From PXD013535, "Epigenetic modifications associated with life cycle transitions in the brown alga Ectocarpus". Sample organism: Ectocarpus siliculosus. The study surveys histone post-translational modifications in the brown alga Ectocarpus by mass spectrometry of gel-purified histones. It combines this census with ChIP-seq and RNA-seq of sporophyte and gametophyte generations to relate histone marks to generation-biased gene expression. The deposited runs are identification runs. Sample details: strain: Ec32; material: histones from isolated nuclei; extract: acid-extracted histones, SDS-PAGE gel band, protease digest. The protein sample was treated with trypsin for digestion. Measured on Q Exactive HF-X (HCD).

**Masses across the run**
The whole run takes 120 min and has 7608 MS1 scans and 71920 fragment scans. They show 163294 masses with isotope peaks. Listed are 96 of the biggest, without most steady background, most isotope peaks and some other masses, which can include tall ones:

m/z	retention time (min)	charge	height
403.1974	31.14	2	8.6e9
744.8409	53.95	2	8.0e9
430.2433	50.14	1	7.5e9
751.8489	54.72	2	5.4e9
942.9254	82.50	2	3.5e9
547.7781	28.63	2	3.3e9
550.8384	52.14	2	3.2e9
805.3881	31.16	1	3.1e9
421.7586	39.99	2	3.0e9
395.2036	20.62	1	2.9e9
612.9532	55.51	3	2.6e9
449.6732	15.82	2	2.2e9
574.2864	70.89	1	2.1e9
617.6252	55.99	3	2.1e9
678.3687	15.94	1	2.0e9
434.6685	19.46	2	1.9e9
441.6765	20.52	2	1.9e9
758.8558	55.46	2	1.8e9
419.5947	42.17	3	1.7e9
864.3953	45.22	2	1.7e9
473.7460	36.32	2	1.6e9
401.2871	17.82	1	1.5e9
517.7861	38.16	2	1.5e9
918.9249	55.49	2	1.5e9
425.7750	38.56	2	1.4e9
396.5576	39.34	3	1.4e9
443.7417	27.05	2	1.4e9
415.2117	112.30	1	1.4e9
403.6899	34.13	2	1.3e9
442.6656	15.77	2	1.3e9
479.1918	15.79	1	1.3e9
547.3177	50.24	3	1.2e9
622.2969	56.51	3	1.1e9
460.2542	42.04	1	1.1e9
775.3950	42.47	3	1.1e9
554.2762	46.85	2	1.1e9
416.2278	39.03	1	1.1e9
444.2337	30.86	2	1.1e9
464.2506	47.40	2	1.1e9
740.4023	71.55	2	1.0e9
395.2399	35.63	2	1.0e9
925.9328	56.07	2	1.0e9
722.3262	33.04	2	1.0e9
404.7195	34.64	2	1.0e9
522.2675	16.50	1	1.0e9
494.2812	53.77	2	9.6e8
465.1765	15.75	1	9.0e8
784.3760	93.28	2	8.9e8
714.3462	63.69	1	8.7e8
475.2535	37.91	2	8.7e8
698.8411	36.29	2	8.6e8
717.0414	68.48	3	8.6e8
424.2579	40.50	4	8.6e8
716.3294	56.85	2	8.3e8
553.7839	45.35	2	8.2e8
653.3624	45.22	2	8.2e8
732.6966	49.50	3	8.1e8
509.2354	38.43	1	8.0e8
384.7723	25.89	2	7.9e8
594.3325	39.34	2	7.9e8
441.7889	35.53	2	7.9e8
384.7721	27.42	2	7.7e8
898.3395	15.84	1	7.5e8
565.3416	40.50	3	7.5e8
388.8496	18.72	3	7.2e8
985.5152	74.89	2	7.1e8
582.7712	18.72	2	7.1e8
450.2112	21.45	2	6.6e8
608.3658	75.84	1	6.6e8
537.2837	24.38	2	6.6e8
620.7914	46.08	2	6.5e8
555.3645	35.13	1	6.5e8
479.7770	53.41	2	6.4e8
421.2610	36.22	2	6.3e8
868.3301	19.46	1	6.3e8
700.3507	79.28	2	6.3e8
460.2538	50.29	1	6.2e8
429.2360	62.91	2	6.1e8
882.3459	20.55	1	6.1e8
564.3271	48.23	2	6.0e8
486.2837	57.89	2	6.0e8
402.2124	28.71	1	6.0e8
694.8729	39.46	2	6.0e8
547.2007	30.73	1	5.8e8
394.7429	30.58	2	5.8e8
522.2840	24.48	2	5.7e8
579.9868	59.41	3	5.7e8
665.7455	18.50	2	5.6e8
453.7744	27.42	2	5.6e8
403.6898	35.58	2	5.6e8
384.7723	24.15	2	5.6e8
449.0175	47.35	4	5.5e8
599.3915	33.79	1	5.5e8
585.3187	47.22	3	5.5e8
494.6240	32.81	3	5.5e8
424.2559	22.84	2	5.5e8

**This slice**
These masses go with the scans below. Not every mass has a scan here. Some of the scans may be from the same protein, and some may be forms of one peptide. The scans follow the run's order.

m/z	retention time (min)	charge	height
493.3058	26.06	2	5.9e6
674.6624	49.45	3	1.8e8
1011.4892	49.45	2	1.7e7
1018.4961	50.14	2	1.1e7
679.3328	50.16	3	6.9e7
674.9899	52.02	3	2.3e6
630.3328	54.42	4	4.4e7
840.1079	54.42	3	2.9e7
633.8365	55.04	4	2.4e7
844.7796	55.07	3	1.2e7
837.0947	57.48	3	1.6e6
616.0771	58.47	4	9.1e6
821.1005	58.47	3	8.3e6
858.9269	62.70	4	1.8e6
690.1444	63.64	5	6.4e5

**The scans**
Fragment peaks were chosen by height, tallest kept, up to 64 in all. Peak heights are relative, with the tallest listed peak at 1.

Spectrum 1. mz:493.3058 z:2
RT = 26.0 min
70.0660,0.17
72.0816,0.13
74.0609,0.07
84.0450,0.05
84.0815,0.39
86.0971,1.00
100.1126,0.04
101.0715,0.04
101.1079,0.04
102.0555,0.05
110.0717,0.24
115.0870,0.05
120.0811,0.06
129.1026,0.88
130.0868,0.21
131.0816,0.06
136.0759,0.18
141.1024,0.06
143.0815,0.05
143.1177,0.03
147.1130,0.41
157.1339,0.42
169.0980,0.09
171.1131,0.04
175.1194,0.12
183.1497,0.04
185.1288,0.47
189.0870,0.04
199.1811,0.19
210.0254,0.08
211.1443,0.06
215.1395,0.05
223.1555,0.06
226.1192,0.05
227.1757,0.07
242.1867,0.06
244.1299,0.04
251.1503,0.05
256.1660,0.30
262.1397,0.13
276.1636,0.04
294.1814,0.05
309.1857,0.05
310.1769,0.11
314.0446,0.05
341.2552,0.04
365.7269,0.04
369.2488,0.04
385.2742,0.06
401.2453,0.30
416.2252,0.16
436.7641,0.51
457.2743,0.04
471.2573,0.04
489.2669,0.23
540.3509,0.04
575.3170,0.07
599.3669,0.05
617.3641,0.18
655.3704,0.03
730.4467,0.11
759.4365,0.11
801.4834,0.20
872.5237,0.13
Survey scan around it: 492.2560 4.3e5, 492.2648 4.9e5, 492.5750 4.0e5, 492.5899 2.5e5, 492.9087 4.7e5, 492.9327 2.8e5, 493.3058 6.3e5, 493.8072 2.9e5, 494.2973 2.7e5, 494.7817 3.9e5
Ions assigned:
y1 +K 147.1130
y2 +D 262.1397
y5 +GAV 489.2669
y6 +K 617.3641
y6^2 309.1857
y7 +L 730.4467
y7^2 365.7269
y8 +A 801.4834
y8^2 401.2453
y9 +A 872.5237
y9^2 436.7641
b2 +IA 185.1288
b3 +A 256.1660
b4 +L 369.2488
y1-H2O 129.1026
y1-NH3 130.0868
y2-H2O 244.1299
y5-H2O 471.2573
a2 157.1339
a4 341.2552
internal-AA-CO 115.0870
internal-AA 143.0815
internal-AV-CO 143.1177
internal-AV 171.1131
internal-LK 242.1867
Imm-V 72.0816
Imm-K-NH3 84.0815
Imm-L/I 86.0971
Imm-K 101.1079
Candidate peptides: {"IAALKGAVDK": "99%"}
Protein: Imm downregulated 23 (Esi_0085_0010, D7G7Q2)

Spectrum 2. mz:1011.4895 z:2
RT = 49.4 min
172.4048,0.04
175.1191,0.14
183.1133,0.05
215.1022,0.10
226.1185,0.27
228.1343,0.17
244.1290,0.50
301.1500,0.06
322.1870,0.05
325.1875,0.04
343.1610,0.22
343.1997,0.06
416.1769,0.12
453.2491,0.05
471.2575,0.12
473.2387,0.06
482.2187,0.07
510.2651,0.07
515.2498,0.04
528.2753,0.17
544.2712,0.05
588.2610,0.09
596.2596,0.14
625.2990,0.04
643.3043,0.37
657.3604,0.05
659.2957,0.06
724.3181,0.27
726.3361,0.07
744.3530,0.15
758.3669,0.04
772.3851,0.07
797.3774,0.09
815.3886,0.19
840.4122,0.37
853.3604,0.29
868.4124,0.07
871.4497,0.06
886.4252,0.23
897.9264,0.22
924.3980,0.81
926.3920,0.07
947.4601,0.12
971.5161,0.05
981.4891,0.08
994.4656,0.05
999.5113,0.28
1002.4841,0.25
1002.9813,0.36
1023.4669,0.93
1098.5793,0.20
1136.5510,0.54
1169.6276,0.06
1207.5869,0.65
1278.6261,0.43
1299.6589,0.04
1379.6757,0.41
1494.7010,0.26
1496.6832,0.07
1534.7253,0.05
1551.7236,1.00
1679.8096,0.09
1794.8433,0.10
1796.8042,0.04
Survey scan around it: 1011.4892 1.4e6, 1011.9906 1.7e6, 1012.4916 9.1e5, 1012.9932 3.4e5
Ions assigned:
y1 +R 175.1191
y2 +F 322.1870
y3 +C[Carbamidomethyl] 482.2187
y4 +N 596.2596
y5 +Q 724.3181
y6 +E 853.3604
y7 +A 924.3980
y8 +V 1023.4669
y9 +I 1136.5510
y10 +A 1207.5869
y11 +A 1278.6261
y12 +T 1379.6757
y13 +D 1494.7010
y14 +G 1551.7236
y15 +K 1679.8096
y15^2 840.4122
y16 +D 1794.8433
y16^2 897.9264
y17^2 +V 947.4601
b3 +GAV 228.1343
b4 +D 343.1610
b5 +K 471.2575
b6 +G 528.2753
b7 +D 643.3043
b8 +T 744.3530
b9 +A 815.3886
b10 +A 886.4252
b11 +I 999.5113
b12 +V 1098.5793
b5-H2O 453.2491
b6-H2O 510.2651
b7-H2O 625.2990
b8-H2O 726.3361
b9-H2O 797.3774
b10-H2O 868.4124
a11 971.5161
precursor-H2O^2 1002.4841
precursor-NH3^2 1002.9813
internal-VD 215.1022
internal-DK 244.1290
internal-DKG 301.1500
internal-VDK 343.1997
internal-DKGD 416.1769
Candidate peptides: {"GAVDKGDTAAIVAEQNC[Carbamidomethyl]FR": "99%"}
Protein: Imm downregulated 23 (Esi_0085_0010, D7G7Q2)

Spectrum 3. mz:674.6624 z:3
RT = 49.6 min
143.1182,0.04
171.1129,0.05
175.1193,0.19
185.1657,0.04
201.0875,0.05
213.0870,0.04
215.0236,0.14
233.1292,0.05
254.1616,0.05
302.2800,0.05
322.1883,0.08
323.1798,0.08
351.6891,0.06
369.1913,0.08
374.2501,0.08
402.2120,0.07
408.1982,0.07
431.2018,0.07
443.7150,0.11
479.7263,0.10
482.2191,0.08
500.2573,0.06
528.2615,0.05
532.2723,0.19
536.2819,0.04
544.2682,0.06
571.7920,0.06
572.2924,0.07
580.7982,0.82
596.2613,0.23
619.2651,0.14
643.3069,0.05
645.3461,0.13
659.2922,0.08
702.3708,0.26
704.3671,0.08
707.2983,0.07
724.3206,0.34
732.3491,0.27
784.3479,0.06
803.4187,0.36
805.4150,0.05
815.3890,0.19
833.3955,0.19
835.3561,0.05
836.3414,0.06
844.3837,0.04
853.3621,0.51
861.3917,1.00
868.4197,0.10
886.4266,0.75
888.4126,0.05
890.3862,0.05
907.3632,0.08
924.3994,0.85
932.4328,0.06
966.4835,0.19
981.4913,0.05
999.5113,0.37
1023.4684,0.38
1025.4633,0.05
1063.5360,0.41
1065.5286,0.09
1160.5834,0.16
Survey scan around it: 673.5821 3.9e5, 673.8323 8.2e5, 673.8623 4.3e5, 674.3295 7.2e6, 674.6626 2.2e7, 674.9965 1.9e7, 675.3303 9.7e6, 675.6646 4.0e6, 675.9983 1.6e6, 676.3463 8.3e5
The same neutral mass as scan 2, at another charge and at about the same time. Recurring here: that scan's y1, y2, y3, y4, y5, y6, y7 and y8.
Ions assigned:
y1 +R 175.1193
y2 +F 322.1883
y3 +C[Carbamidomethyl] 482.2191
y4 +N 596.2613
y5 +Q 724.3206
y6 +E 853.3621
y7 +A 924.3994
y8 +V 1023.4684
b7 643.3069
b9 +TA 815.3890
b9^2 408.1982
b10 +A 886.4266
b10^2 443.7150
b11 +I 999.5113
b11^2 500.2573
y5-NH3 707.2983
y6-H2O 835.3561
y6-NH3 836.3414
b10-H2O 868.4197
b11-H2O 981.4913
internal-AV-CO 143.1182
internal-AV 171.1129
internal-AE 201.0875
Candidate peptides: {"GAVDKGDTAAIVAEQNC[Carbamidomethyl]FR": "99%"}
Protein: Imm downregulated 23 (Esi_0085_0010, D7G7Q2)

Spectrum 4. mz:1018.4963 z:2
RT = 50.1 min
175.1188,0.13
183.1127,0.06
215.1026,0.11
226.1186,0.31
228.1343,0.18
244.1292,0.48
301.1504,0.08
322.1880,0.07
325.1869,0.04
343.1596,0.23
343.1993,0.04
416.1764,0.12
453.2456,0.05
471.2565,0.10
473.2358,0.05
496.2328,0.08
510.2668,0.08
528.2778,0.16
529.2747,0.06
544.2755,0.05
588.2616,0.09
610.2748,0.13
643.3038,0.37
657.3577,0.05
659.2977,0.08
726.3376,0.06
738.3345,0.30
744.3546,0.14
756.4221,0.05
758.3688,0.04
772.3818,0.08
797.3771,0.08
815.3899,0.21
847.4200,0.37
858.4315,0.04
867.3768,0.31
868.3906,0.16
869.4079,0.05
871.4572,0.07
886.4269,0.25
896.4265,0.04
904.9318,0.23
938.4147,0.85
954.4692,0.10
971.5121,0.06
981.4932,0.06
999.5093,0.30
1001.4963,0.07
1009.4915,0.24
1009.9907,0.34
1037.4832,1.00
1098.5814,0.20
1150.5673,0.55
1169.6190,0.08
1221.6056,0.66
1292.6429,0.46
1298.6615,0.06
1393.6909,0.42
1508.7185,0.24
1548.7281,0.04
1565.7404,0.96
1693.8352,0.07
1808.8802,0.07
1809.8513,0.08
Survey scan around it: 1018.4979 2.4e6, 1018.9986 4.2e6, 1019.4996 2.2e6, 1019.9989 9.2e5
Against scan 3, the neutral mass is about 14.01 Da heavier. Recurring here: scan 3's b7, b9, b10 and b11. Moved by the same mass: that scan's y3 to 496.2328, y4 to 610.2748, y5 to 738.3345, y6 to 867.3768, y7 to 938.4147.
Ions assigned:
y3 +C[Carbamidomethyl]FR[Methyl] 496.2328
y4 +N 610.2748
y5 +Q 738.3345
y6 +E 867.3768
y7 +A 938.4147
y8 +V 1037.4832
y9 +I 1150.5673
y10 +A 1221.6056
y11 +A 1292.6429
y12 +T 1393.6909
y13 +D 1508.7185
y14 +G 1565.7404
y15 +K 1693.8352
y15^2 847.4200
y16^2 +D 904.9318
y17^2 +V 954.4692
b3 +GAV 228.1343
b4 +D 343.1596
b5 +K 471.2565
b6 +G 528.2778
b7 +D 643.3038
b8 +T 744.3546
b9 +A 815.3899
b10 +A 886.4269
b11 +I 999.5093
b12 +V 1098.5814
b13 +A 1169.6190
b14 +E 1298.6615
y16-NH3^2 896.4265
b5-H2O 453.2456
b6-H2O 510.2668
b8-H2O 726.3376
b9-H2O 797.3771
b10-NH3 869.4079
b11-H2O 981.4932
a10 858.4315
a11 971.5121
precursor-H2O^2 1009.4915
precursor-NH3^2 1009.9907
internal-VD 215.1026
internal-DK 244.1292
internal-DKG 301.1504
internal-VDK 343.1993
internal-DKGD 416.1764
Candidate peptides: {"GAVDKGDTAAIVAEQNC[Carbamidomethyl]FR[Methyl]": "99%"}
Protein: Imm downregulated 23 (Esi_0085_0010, D7G7Q2)

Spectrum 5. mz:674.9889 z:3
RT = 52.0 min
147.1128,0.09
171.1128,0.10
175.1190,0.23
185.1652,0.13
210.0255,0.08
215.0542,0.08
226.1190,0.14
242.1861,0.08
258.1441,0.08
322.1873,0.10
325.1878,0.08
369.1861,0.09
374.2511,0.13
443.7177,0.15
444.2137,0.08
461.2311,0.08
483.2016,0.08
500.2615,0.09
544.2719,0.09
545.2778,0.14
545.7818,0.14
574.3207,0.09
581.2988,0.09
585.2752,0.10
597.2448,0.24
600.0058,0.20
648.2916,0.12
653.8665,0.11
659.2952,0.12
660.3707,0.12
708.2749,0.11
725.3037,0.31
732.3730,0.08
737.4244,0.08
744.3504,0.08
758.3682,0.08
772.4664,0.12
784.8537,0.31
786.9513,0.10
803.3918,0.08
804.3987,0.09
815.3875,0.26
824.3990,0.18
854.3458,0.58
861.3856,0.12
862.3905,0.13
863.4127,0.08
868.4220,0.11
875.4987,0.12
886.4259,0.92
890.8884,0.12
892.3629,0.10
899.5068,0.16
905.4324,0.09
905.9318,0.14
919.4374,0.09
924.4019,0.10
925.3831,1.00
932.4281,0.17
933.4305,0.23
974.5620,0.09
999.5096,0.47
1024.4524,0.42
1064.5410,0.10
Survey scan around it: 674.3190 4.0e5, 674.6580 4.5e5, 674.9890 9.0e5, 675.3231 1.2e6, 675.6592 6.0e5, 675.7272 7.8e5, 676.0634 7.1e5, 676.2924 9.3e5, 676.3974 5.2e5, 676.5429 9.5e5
Compared with scan 3, the neutral mass is about 0.98 Da heavier. Shared peaks include scan 3's b9, b10, b10^2, b11, b11^2, y1 and y2. Moved by the same mass: scan 3's y4 to 597.2448, y5 to 725.3037, y6 to 854.3458, y7 to 925.3831, y8 to 1024.4524.
Ions assigned:
y1 +R 175.1190
y2 +F 322.1873
y4 +N[Deamidated]C[Carbamidomethyl] 597.2448
y5 +Q 725.3037
y6 +E 854.3458
y7 +A 925.3831
y8 +V 1024.4524
b8 744.3504
b9 +A 815.3875
b10 +A 886.4259
b10^2 443.7177
b11 +I 999.5096
b11^2 500.2615
y5-NH3 708.2749
b10-H2O 868.4220
internal-AV 171.1128
Candidate peptides: {"GAVDKGDTAAIVAEQN[Deamidated]C[Carbamidomethyl]FR": "95%"}
Protein: Imm downregulated 23 (Esi_0085_0010, D7G7Q2)

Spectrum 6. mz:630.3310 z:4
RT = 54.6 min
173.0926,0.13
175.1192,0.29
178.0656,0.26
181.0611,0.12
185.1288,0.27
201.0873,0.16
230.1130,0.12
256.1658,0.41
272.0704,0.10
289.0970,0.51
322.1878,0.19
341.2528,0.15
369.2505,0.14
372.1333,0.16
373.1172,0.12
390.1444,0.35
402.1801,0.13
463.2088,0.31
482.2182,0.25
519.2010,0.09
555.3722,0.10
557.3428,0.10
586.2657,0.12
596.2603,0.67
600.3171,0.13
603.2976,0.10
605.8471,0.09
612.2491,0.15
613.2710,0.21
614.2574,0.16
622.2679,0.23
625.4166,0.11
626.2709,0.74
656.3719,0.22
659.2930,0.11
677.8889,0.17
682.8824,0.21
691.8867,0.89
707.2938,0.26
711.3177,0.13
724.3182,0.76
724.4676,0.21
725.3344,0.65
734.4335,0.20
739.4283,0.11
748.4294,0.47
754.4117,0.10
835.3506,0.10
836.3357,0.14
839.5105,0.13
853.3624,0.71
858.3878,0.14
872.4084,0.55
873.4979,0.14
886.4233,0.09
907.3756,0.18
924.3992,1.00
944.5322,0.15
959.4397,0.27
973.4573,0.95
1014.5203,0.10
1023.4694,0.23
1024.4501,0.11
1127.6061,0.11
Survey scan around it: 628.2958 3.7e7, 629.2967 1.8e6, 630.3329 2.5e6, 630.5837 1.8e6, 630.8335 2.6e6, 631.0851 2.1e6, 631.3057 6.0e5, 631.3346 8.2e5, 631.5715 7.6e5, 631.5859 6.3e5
Relative to scan 3, the neutral mass is about 496.33 Da heavier. Recurring here: scan 3's y1, y2, y3, y4, y5, y6, y7 and y8. Moved by the same mass, divided by the ion's charge: scan 3's b9^2 to 656.3719 (b14^2 here), b10^2 to 691.8867 (b15^2 here), b11^2 to 748.4294 (b16^2 here).
Ions assigned:
y1 +R 175.1192
y2 +F 322.1878
y3 +C[Carbamidomethyl] 482.2182
y4 +N 596.2603
y5 +Q 724.3182
y6 +E 853.3624
y7 +A 924.3992
y8 +V 1023.4694
b2 +IA 185.1288
b3 +A 256.1658
b4 +L 369.2505
b8 724.4676
b14^2 656.3719
b15^2 +A 691.8867
b16^2 +I 748.4294
y5-NH3 707.2938
y6-H2O 835.3506
y6-NH3 836.3357
y7-NH3 907.3756
b15-H2O^2 682.8824
b16-H2O^2 739.4283
a4 341.2528
internal-TA 173.0926
internal-AE 201.0873
Candidate peptides: {"IAALKGAVDKGDTAAIVAEQNC[Carbamidomethyl]FR": "99%"}
Protein: Imm downregulated 23 (Esi_0085_0010, D7G7Q2)

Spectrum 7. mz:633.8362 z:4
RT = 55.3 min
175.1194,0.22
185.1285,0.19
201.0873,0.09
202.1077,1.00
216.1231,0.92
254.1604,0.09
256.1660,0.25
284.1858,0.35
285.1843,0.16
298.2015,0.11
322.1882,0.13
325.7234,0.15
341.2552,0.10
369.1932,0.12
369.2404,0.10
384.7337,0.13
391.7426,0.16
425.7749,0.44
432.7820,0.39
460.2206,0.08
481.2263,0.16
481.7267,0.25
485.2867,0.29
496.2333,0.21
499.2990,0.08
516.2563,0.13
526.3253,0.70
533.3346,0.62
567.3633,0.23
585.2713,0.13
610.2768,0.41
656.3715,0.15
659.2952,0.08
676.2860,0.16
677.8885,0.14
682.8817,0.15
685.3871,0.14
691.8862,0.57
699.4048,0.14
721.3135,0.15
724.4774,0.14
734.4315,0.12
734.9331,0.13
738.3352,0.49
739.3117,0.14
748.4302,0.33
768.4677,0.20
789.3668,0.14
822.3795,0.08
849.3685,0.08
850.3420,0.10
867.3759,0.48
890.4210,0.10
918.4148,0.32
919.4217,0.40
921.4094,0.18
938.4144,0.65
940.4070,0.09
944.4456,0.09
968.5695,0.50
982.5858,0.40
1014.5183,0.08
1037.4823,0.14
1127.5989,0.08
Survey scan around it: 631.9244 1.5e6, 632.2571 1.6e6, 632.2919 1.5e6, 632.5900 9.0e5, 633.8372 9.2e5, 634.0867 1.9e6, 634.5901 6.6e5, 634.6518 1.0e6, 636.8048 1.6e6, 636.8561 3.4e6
Relative to scan 6, this peptide measures about 14.02 Da heavier. Shared peaks include scan 6's b2, b3, b8, b14^2, b15^2 and b16^2. Moved by the same mass: that scan's y3 to 496.2333, y4 to 610.2768, y5 to 738.3352, y6 to 867.3759, y7 to 938.4144.
Ions assigned:
y3 +C[Carbamidomethyl]FR[Methyl] 496.2333
y4 +N 610.2768
y5 +Q 738.3352
y6 +E 867.3759
y7 +A 938.4144
y8 +V 1037.4823
b2 +IA 185.1285
b3 +A 256.1660
b8 724.4774
b14^2 656.3715
b15^2 +A 691.8862
b16^2 +I 748.4302
y5-NH3 721.3135
y6-H2O 849.3685
b15-H2O^2 682.8817
Candidate peptides: {"IAALKGAVDKGDTAAIVAEQNC[Carbamidomethyl]FR[Methyl]": "90%"}
Protein: Imm downregulated 23 (Esi_0085_0010, D7G7Q2)

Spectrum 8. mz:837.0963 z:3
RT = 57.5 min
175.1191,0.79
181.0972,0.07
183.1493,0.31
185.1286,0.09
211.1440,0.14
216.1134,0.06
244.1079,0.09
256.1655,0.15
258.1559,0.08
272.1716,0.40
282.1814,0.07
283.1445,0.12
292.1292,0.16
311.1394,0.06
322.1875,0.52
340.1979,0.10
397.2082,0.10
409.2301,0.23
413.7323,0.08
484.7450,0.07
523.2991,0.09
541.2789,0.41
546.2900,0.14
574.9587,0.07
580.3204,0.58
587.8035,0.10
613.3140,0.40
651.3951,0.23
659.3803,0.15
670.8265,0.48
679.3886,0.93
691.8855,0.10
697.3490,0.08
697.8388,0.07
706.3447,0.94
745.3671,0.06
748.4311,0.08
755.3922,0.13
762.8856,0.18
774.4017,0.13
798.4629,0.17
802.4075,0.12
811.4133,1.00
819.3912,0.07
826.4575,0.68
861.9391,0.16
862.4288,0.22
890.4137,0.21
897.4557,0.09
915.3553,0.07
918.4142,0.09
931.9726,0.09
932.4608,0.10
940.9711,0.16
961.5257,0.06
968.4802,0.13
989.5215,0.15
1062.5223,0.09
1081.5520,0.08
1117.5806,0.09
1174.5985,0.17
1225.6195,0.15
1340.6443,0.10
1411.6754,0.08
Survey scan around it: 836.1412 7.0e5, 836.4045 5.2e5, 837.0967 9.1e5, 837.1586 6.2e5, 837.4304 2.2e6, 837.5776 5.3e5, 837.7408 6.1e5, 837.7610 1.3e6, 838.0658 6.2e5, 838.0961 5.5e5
Ions assigned:
y1 +R 175.1191
y2 +F 322.1875
y7 915.3553
b2 +IA 185.1286
b3 +A 256.1655
b15^2 691.8855
b16^2 +I 748.4311
Candidate peptides: {"IAALKGAVDKGDTAAIVAEQNC[Trioxidation]FR": "35%"}
Protein: Imm downregulated 23 (Esi_0085_0010, D7G7Q2), if the peptide is right

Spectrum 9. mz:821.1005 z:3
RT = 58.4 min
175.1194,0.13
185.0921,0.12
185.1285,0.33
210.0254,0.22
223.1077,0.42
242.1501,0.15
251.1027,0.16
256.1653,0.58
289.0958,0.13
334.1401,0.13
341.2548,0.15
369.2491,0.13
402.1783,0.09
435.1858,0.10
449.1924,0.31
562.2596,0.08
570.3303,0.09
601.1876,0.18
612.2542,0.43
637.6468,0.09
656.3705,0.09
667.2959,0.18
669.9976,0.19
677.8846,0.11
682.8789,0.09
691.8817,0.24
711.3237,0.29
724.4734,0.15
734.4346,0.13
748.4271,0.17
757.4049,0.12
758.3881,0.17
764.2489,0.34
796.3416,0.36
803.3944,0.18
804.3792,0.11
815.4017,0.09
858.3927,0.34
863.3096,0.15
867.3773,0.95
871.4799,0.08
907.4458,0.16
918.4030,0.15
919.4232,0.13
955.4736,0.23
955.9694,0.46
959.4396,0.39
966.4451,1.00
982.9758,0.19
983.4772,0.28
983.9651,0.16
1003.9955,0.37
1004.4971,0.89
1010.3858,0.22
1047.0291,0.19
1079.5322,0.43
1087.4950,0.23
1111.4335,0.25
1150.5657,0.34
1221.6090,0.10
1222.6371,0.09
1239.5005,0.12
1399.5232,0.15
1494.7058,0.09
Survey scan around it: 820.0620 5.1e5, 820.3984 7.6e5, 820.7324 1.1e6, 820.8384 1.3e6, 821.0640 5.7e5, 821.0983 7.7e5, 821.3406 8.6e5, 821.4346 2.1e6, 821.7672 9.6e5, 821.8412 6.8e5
Against scan 6, this peptide measures about 57.02 Da lighter. The peaks in common include scan 6's b2, b3, b4, b8, b14^2, b15^2, b16^2 and y1. Moved by the same mass: that scan's y5 to 667.2959, y6 to 796.3416, y7 to 867.3773, y8 to 966.4451.
Ions assigned:
y1 +R 175.1194
y5 667.2959
y6 +E 796.3416
y7 +A 867.3773
y8 +V 966.4451
y9 +I 1079.5322
y10 +A 1150.5657
y11 +A 1221.6090
y14 +GDT 1494.7058
y19^2 982.9758
y20^2 +K 1047.0291
b2 +IA 185.1285
b3 +A 256.1653
b4 +L 369.2491
b8 724.4734
b12^2 570.3303
b14^2 +TA 656.3705
b15^2 +A 691.8817
b16^2 +I 748.4271
y15-NH3^2 803.3944
b15-H2O^2 682.8789
a4 341.2548
y19^2+i 983.4772
Candidate peptides: {"IAALKGAVDKGDTAAIVAEQNCFR": "99%"}
Protein: Imm downregulated 23 (Esi_0085_0010, D7G7Q2)

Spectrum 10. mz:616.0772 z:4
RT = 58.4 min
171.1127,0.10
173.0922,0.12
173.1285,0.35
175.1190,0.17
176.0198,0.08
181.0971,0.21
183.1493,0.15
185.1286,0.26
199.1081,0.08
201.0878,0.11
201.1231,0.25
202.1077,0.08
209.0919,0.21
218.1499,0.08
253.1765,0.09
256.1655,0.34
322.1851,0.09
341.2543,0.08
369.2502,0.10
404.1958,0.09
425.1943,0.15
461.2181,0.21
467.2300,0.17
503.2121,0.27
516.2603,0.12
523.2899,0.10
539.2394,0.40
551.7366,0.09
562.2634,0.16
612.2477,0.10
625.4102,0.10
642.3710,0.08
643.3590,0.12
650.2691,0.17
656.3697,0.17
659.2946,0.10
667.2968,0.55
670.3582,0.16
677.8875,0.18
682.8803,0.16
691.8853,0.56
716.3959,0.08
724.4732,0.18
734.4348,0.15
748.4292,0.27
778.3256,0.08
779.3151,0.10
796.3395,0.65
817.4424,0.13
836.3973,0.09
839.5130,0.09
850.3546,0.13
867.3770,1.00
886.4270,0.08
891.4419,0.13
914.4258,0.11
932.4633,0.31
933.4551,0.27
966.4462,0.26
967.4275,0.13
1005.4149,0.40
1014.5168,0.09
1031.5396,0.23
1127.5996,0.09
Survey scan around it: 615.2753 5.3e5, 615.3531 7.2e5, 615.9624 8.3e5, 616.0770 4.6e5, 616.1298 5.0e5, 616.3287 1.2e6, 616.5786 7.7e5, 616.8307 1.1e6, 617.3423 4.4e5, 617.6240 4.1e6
Same neutral mass as scan 9, in a different charge state and at about the same time. Recurring here: scan 9's b14^2, b15^2, b16^2, y1, y5, y6, y7 and y8.
Ions assigned:
y1 +R 175.1190
y2 +F 322.1851
y3 +C 425.1943
y4 +N 539.2394
y5 +Q 667.2968
y6 +E 796.3395
y7 +A 867.3770
y8 +V 966.4462
b2 +IA 185.1286
b3 +A 256.1655
b4 +L 369.2502
b8 724.4732
b14^2 656.3697
b15^2 +A 691.8853
b16^2 +I 748.4292
y5-NH3 650.2691
y6-H2O 778.3256
y6-NH3 779.3151
y7-NH3 850.3546
b15-H2O^2 682.8803
a4 341.2543
internal-AV 171.1127
internal-TA 173.0922
internal-AE 201.0878
Candidate peptides: {"IAALKGAVDKGDTAAIVAEQNCFR": "99%"}
Protein: Imm downregulated 23 (Esi_0085_0010, D7G7Q2)

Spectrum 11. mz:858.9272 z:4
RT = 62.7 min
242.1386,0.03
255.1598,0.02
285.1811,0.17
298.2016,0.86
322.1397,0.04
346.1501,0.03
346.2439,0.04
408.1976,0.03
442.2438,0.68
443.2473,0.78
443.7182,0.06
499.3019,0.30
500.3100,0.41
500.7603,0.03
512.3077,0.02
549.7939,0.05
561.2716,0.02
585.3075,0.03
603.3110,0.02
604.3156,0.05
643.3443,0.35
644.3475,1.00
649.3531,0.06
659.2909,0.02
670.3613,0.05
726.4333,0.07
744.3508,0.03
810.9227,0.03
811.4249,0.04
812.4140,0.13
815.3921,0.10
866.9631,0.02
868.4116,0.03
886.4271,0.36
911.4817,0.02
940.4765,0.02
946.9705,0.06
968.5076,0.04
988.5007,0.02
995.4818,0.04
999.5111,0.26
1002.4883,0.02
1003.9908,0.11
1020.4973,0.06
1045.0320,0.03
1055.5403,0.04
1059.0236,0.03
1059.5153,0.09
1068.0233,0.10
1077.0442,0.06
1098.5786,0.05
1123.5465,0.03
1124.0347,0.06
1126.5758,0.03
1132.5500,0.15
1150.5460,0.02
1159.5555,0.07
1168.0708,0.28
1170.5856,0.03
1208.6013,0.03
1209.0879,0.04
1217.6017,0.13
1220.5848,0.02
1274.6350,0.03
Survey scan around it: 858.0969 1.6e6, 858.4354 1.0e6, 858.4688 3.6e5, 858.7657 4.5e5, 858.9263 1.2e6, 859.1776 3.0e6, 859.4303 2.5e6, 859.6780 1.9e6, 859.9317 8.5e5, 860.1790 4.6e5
Against scan 3, the neutral mass is about 1410.71 Da heavier. Shared peaks include scan 3's b9, b9^2, b10, b10^2 and b11.
Ions assigned:
y3 +KAK 346.2439
y6 +STD 649.3531
y7 +Y 812.4140
y8 +V 911.4817
y9 +G 968.5076
y10 +S 1055.5403
y15^2 866.9631
y16^2 +C[Carbamidomethyl] 946.9705
y17^2 +N 1003.9908
y18^2 +Q 1068.0233
y20^2 +AE 1168.0708
y21^2 +V 1217.6017
b8 744.3508
b9 +A 815.3921
b9^2 408.1976
b10 +A 886.4271
b10^2 443.7182
b11 +I 999.5111
b12 +V 1098.5786
b12^2 549.7939
b13^2 +A 585.3075
b19^2 1002.4883
b20^2 +L 1059.0236
b21^2 +F 1132.5500
y17-NH3^2 995.4818
y18-NH3^2 1059.5153
y20-NH3^2 1159.5555
y21-H2O^2 1208.6013
y21-NH3^2 1209.0879
b10-H2O 868.4116
b21-H2O^2 1123.5465
b21-NH3^2 1124.0347
Candidate peptides: {"GAVDKGDTAAIVAEQNC[Carbamidomethyl]FRLFNSGVYSTDKAK": "99%"}
Protein: Imm downregulated 23 (Esi_0085_0010, D7G7Q2)

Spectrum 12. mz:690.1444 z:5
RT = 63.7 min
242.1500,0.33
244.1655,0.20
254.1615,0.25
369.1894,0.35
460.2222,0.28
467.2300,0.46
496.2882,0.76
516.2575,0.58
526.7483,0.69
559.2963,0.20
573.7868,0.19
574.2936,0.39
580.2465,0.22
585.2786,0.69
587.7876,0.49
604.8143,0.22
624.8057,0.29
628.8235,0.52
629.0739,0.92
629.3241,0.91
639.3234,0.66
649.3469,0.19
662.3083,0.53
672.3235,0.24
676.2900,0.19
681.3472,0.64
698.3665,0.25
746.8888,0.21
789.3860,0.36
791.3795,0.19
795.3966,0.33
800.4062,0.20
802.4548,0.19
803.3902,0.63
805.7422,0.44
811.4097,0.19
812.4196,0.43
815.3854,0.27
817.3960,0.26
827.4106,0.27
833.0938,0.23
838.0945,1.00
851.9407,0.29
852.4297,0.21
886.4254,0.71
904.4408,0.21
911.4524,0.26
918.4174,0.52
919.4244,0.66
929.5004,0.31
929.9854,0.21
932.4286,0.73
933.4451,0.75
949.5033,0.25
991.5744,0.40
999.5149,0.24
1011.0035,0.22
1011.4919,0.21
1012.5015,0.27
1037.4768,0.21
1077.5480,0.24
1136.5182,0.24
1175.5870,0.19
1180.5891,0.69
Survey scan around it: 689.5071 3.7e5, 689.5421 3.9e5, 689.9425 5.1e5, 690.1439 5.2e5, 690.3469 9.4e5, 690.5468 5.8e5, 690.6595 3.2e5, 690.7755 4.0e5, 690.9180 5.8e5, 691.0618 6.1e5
Against scan 11, this peptide measures about 14.01 Da heavier. The peaks in common include that scan's b9, b10, b11, y6 and y7. Shifted by that mass, divided by the ion's charge: scan 11's y17^2 to 1011.0035.
Ions assigned:
y6 649.3469
y7 +Y 812.4196
y17^2 1011.0035
b9 815.3854
b10 +A 886.4254
b11 +I 999.5149
b26^3 933.4451
y7-NH3 795.3966
Candidate peptides: {"GAVDKGDTAAIVAEQNC[Carbamidomethyl]FR[Methyl]LFNSGVYSTDKAK": "60%"}
Protein: Imm downregulated 23 (Esi_0085_0010, D7G7Q2), if the peptide is right

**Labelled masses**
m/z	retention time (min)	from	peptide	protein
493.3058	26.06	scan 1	IAALKGAVDK	Imm downregulated 23 (D7G7Q2)
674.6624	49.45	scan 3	GAVDKGDTAAIVAEQNC[Carbamidomethyl]FR	Imm downregulated 23 (D7G7Q2)
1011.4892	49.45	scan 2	GAVDKGDTAAIVAEQNC[Carbamidomethyl]FR	Imm downregulated 23 (D7G7Q2)
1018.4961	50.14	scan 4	GAVDKGDTAAIVAEQNC[Carbamidomethyl]FR[Methyl]	Imm downregulated 23 (D7G7Q2)
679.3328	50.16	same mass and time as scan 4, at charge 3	GAVDKGDTAAIVAEQNC[Carbamidomethyl]FR[Methyl]	Imm downregulated 23 (D7G7Q2)
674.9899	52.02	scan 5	GAVDKGDTAAIVAEQN[Deamidated]C[Carbamidomethyl]FR	Imm downregulated 23 (D7G7Q2)
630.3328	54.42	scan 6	IAALKGAVDKGDTAAIVAEQNC[Carbamidomethyl]FR	Imm downregulated 23 (D7G7Q2)
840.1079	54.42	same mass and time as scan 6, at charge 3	IAALKGAVDKGDTAAIVAEQNC[Carbamidomethyl]FR	Imm downregulated 23 (D7G7Q2)
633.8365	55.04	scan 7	IAALKGAVDKGDTAAIVAEQNC[Carbamidomethyl]FR[Methyl]	Imm downregulated 23 (D7G7Q2)
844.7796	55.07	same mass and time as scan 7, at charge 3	IAALKGAVDKGDTAAIVAEQNC[Carbamidomethyl]FR[Methyl]	Imm downregulated 23 (D7G7Q2)
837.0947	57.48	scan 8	IAALKGAVDKGDTAAIVAEQNC[Trioxidation]FR (only a guess)	Imm downregulated 23 (D7G7Q2), if the peptide is right
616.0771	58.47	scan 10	IAALKGAVDKGDTAAIVAEQNCFR	Imm downregulated 23 (D7G7Q2)
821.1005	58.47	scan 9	IAALKGAVDKGDTAAIVAEQNCFR	Imm downregulated 23 (D7G7Q2)
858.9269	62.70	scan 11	GAVDKGDTAAIVAEQNC[Carbamidomethyl]FRLFNSGVYSTDKAK	Imm downregulated 23 (D7G7Q2)
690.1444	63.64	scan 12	GAVDKGDTAAIVAEQNC[Carbamidomethyl]FR[Methyl]LFNSGVYSTDKAK (uncertain)	Imm downregulated 23 (D7G7Q2), if the peptide is right

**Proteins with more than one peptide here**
- Scans 1, 2, 3, 4, 5, 6, 7, 9, 10 and 11: 4 peptides of Imm downregulated 23 (Esi_0085_0010, D7G7Q2). These scans cover residues 89-125 of its 192 residues. Scans 8 and 12 may belong here too.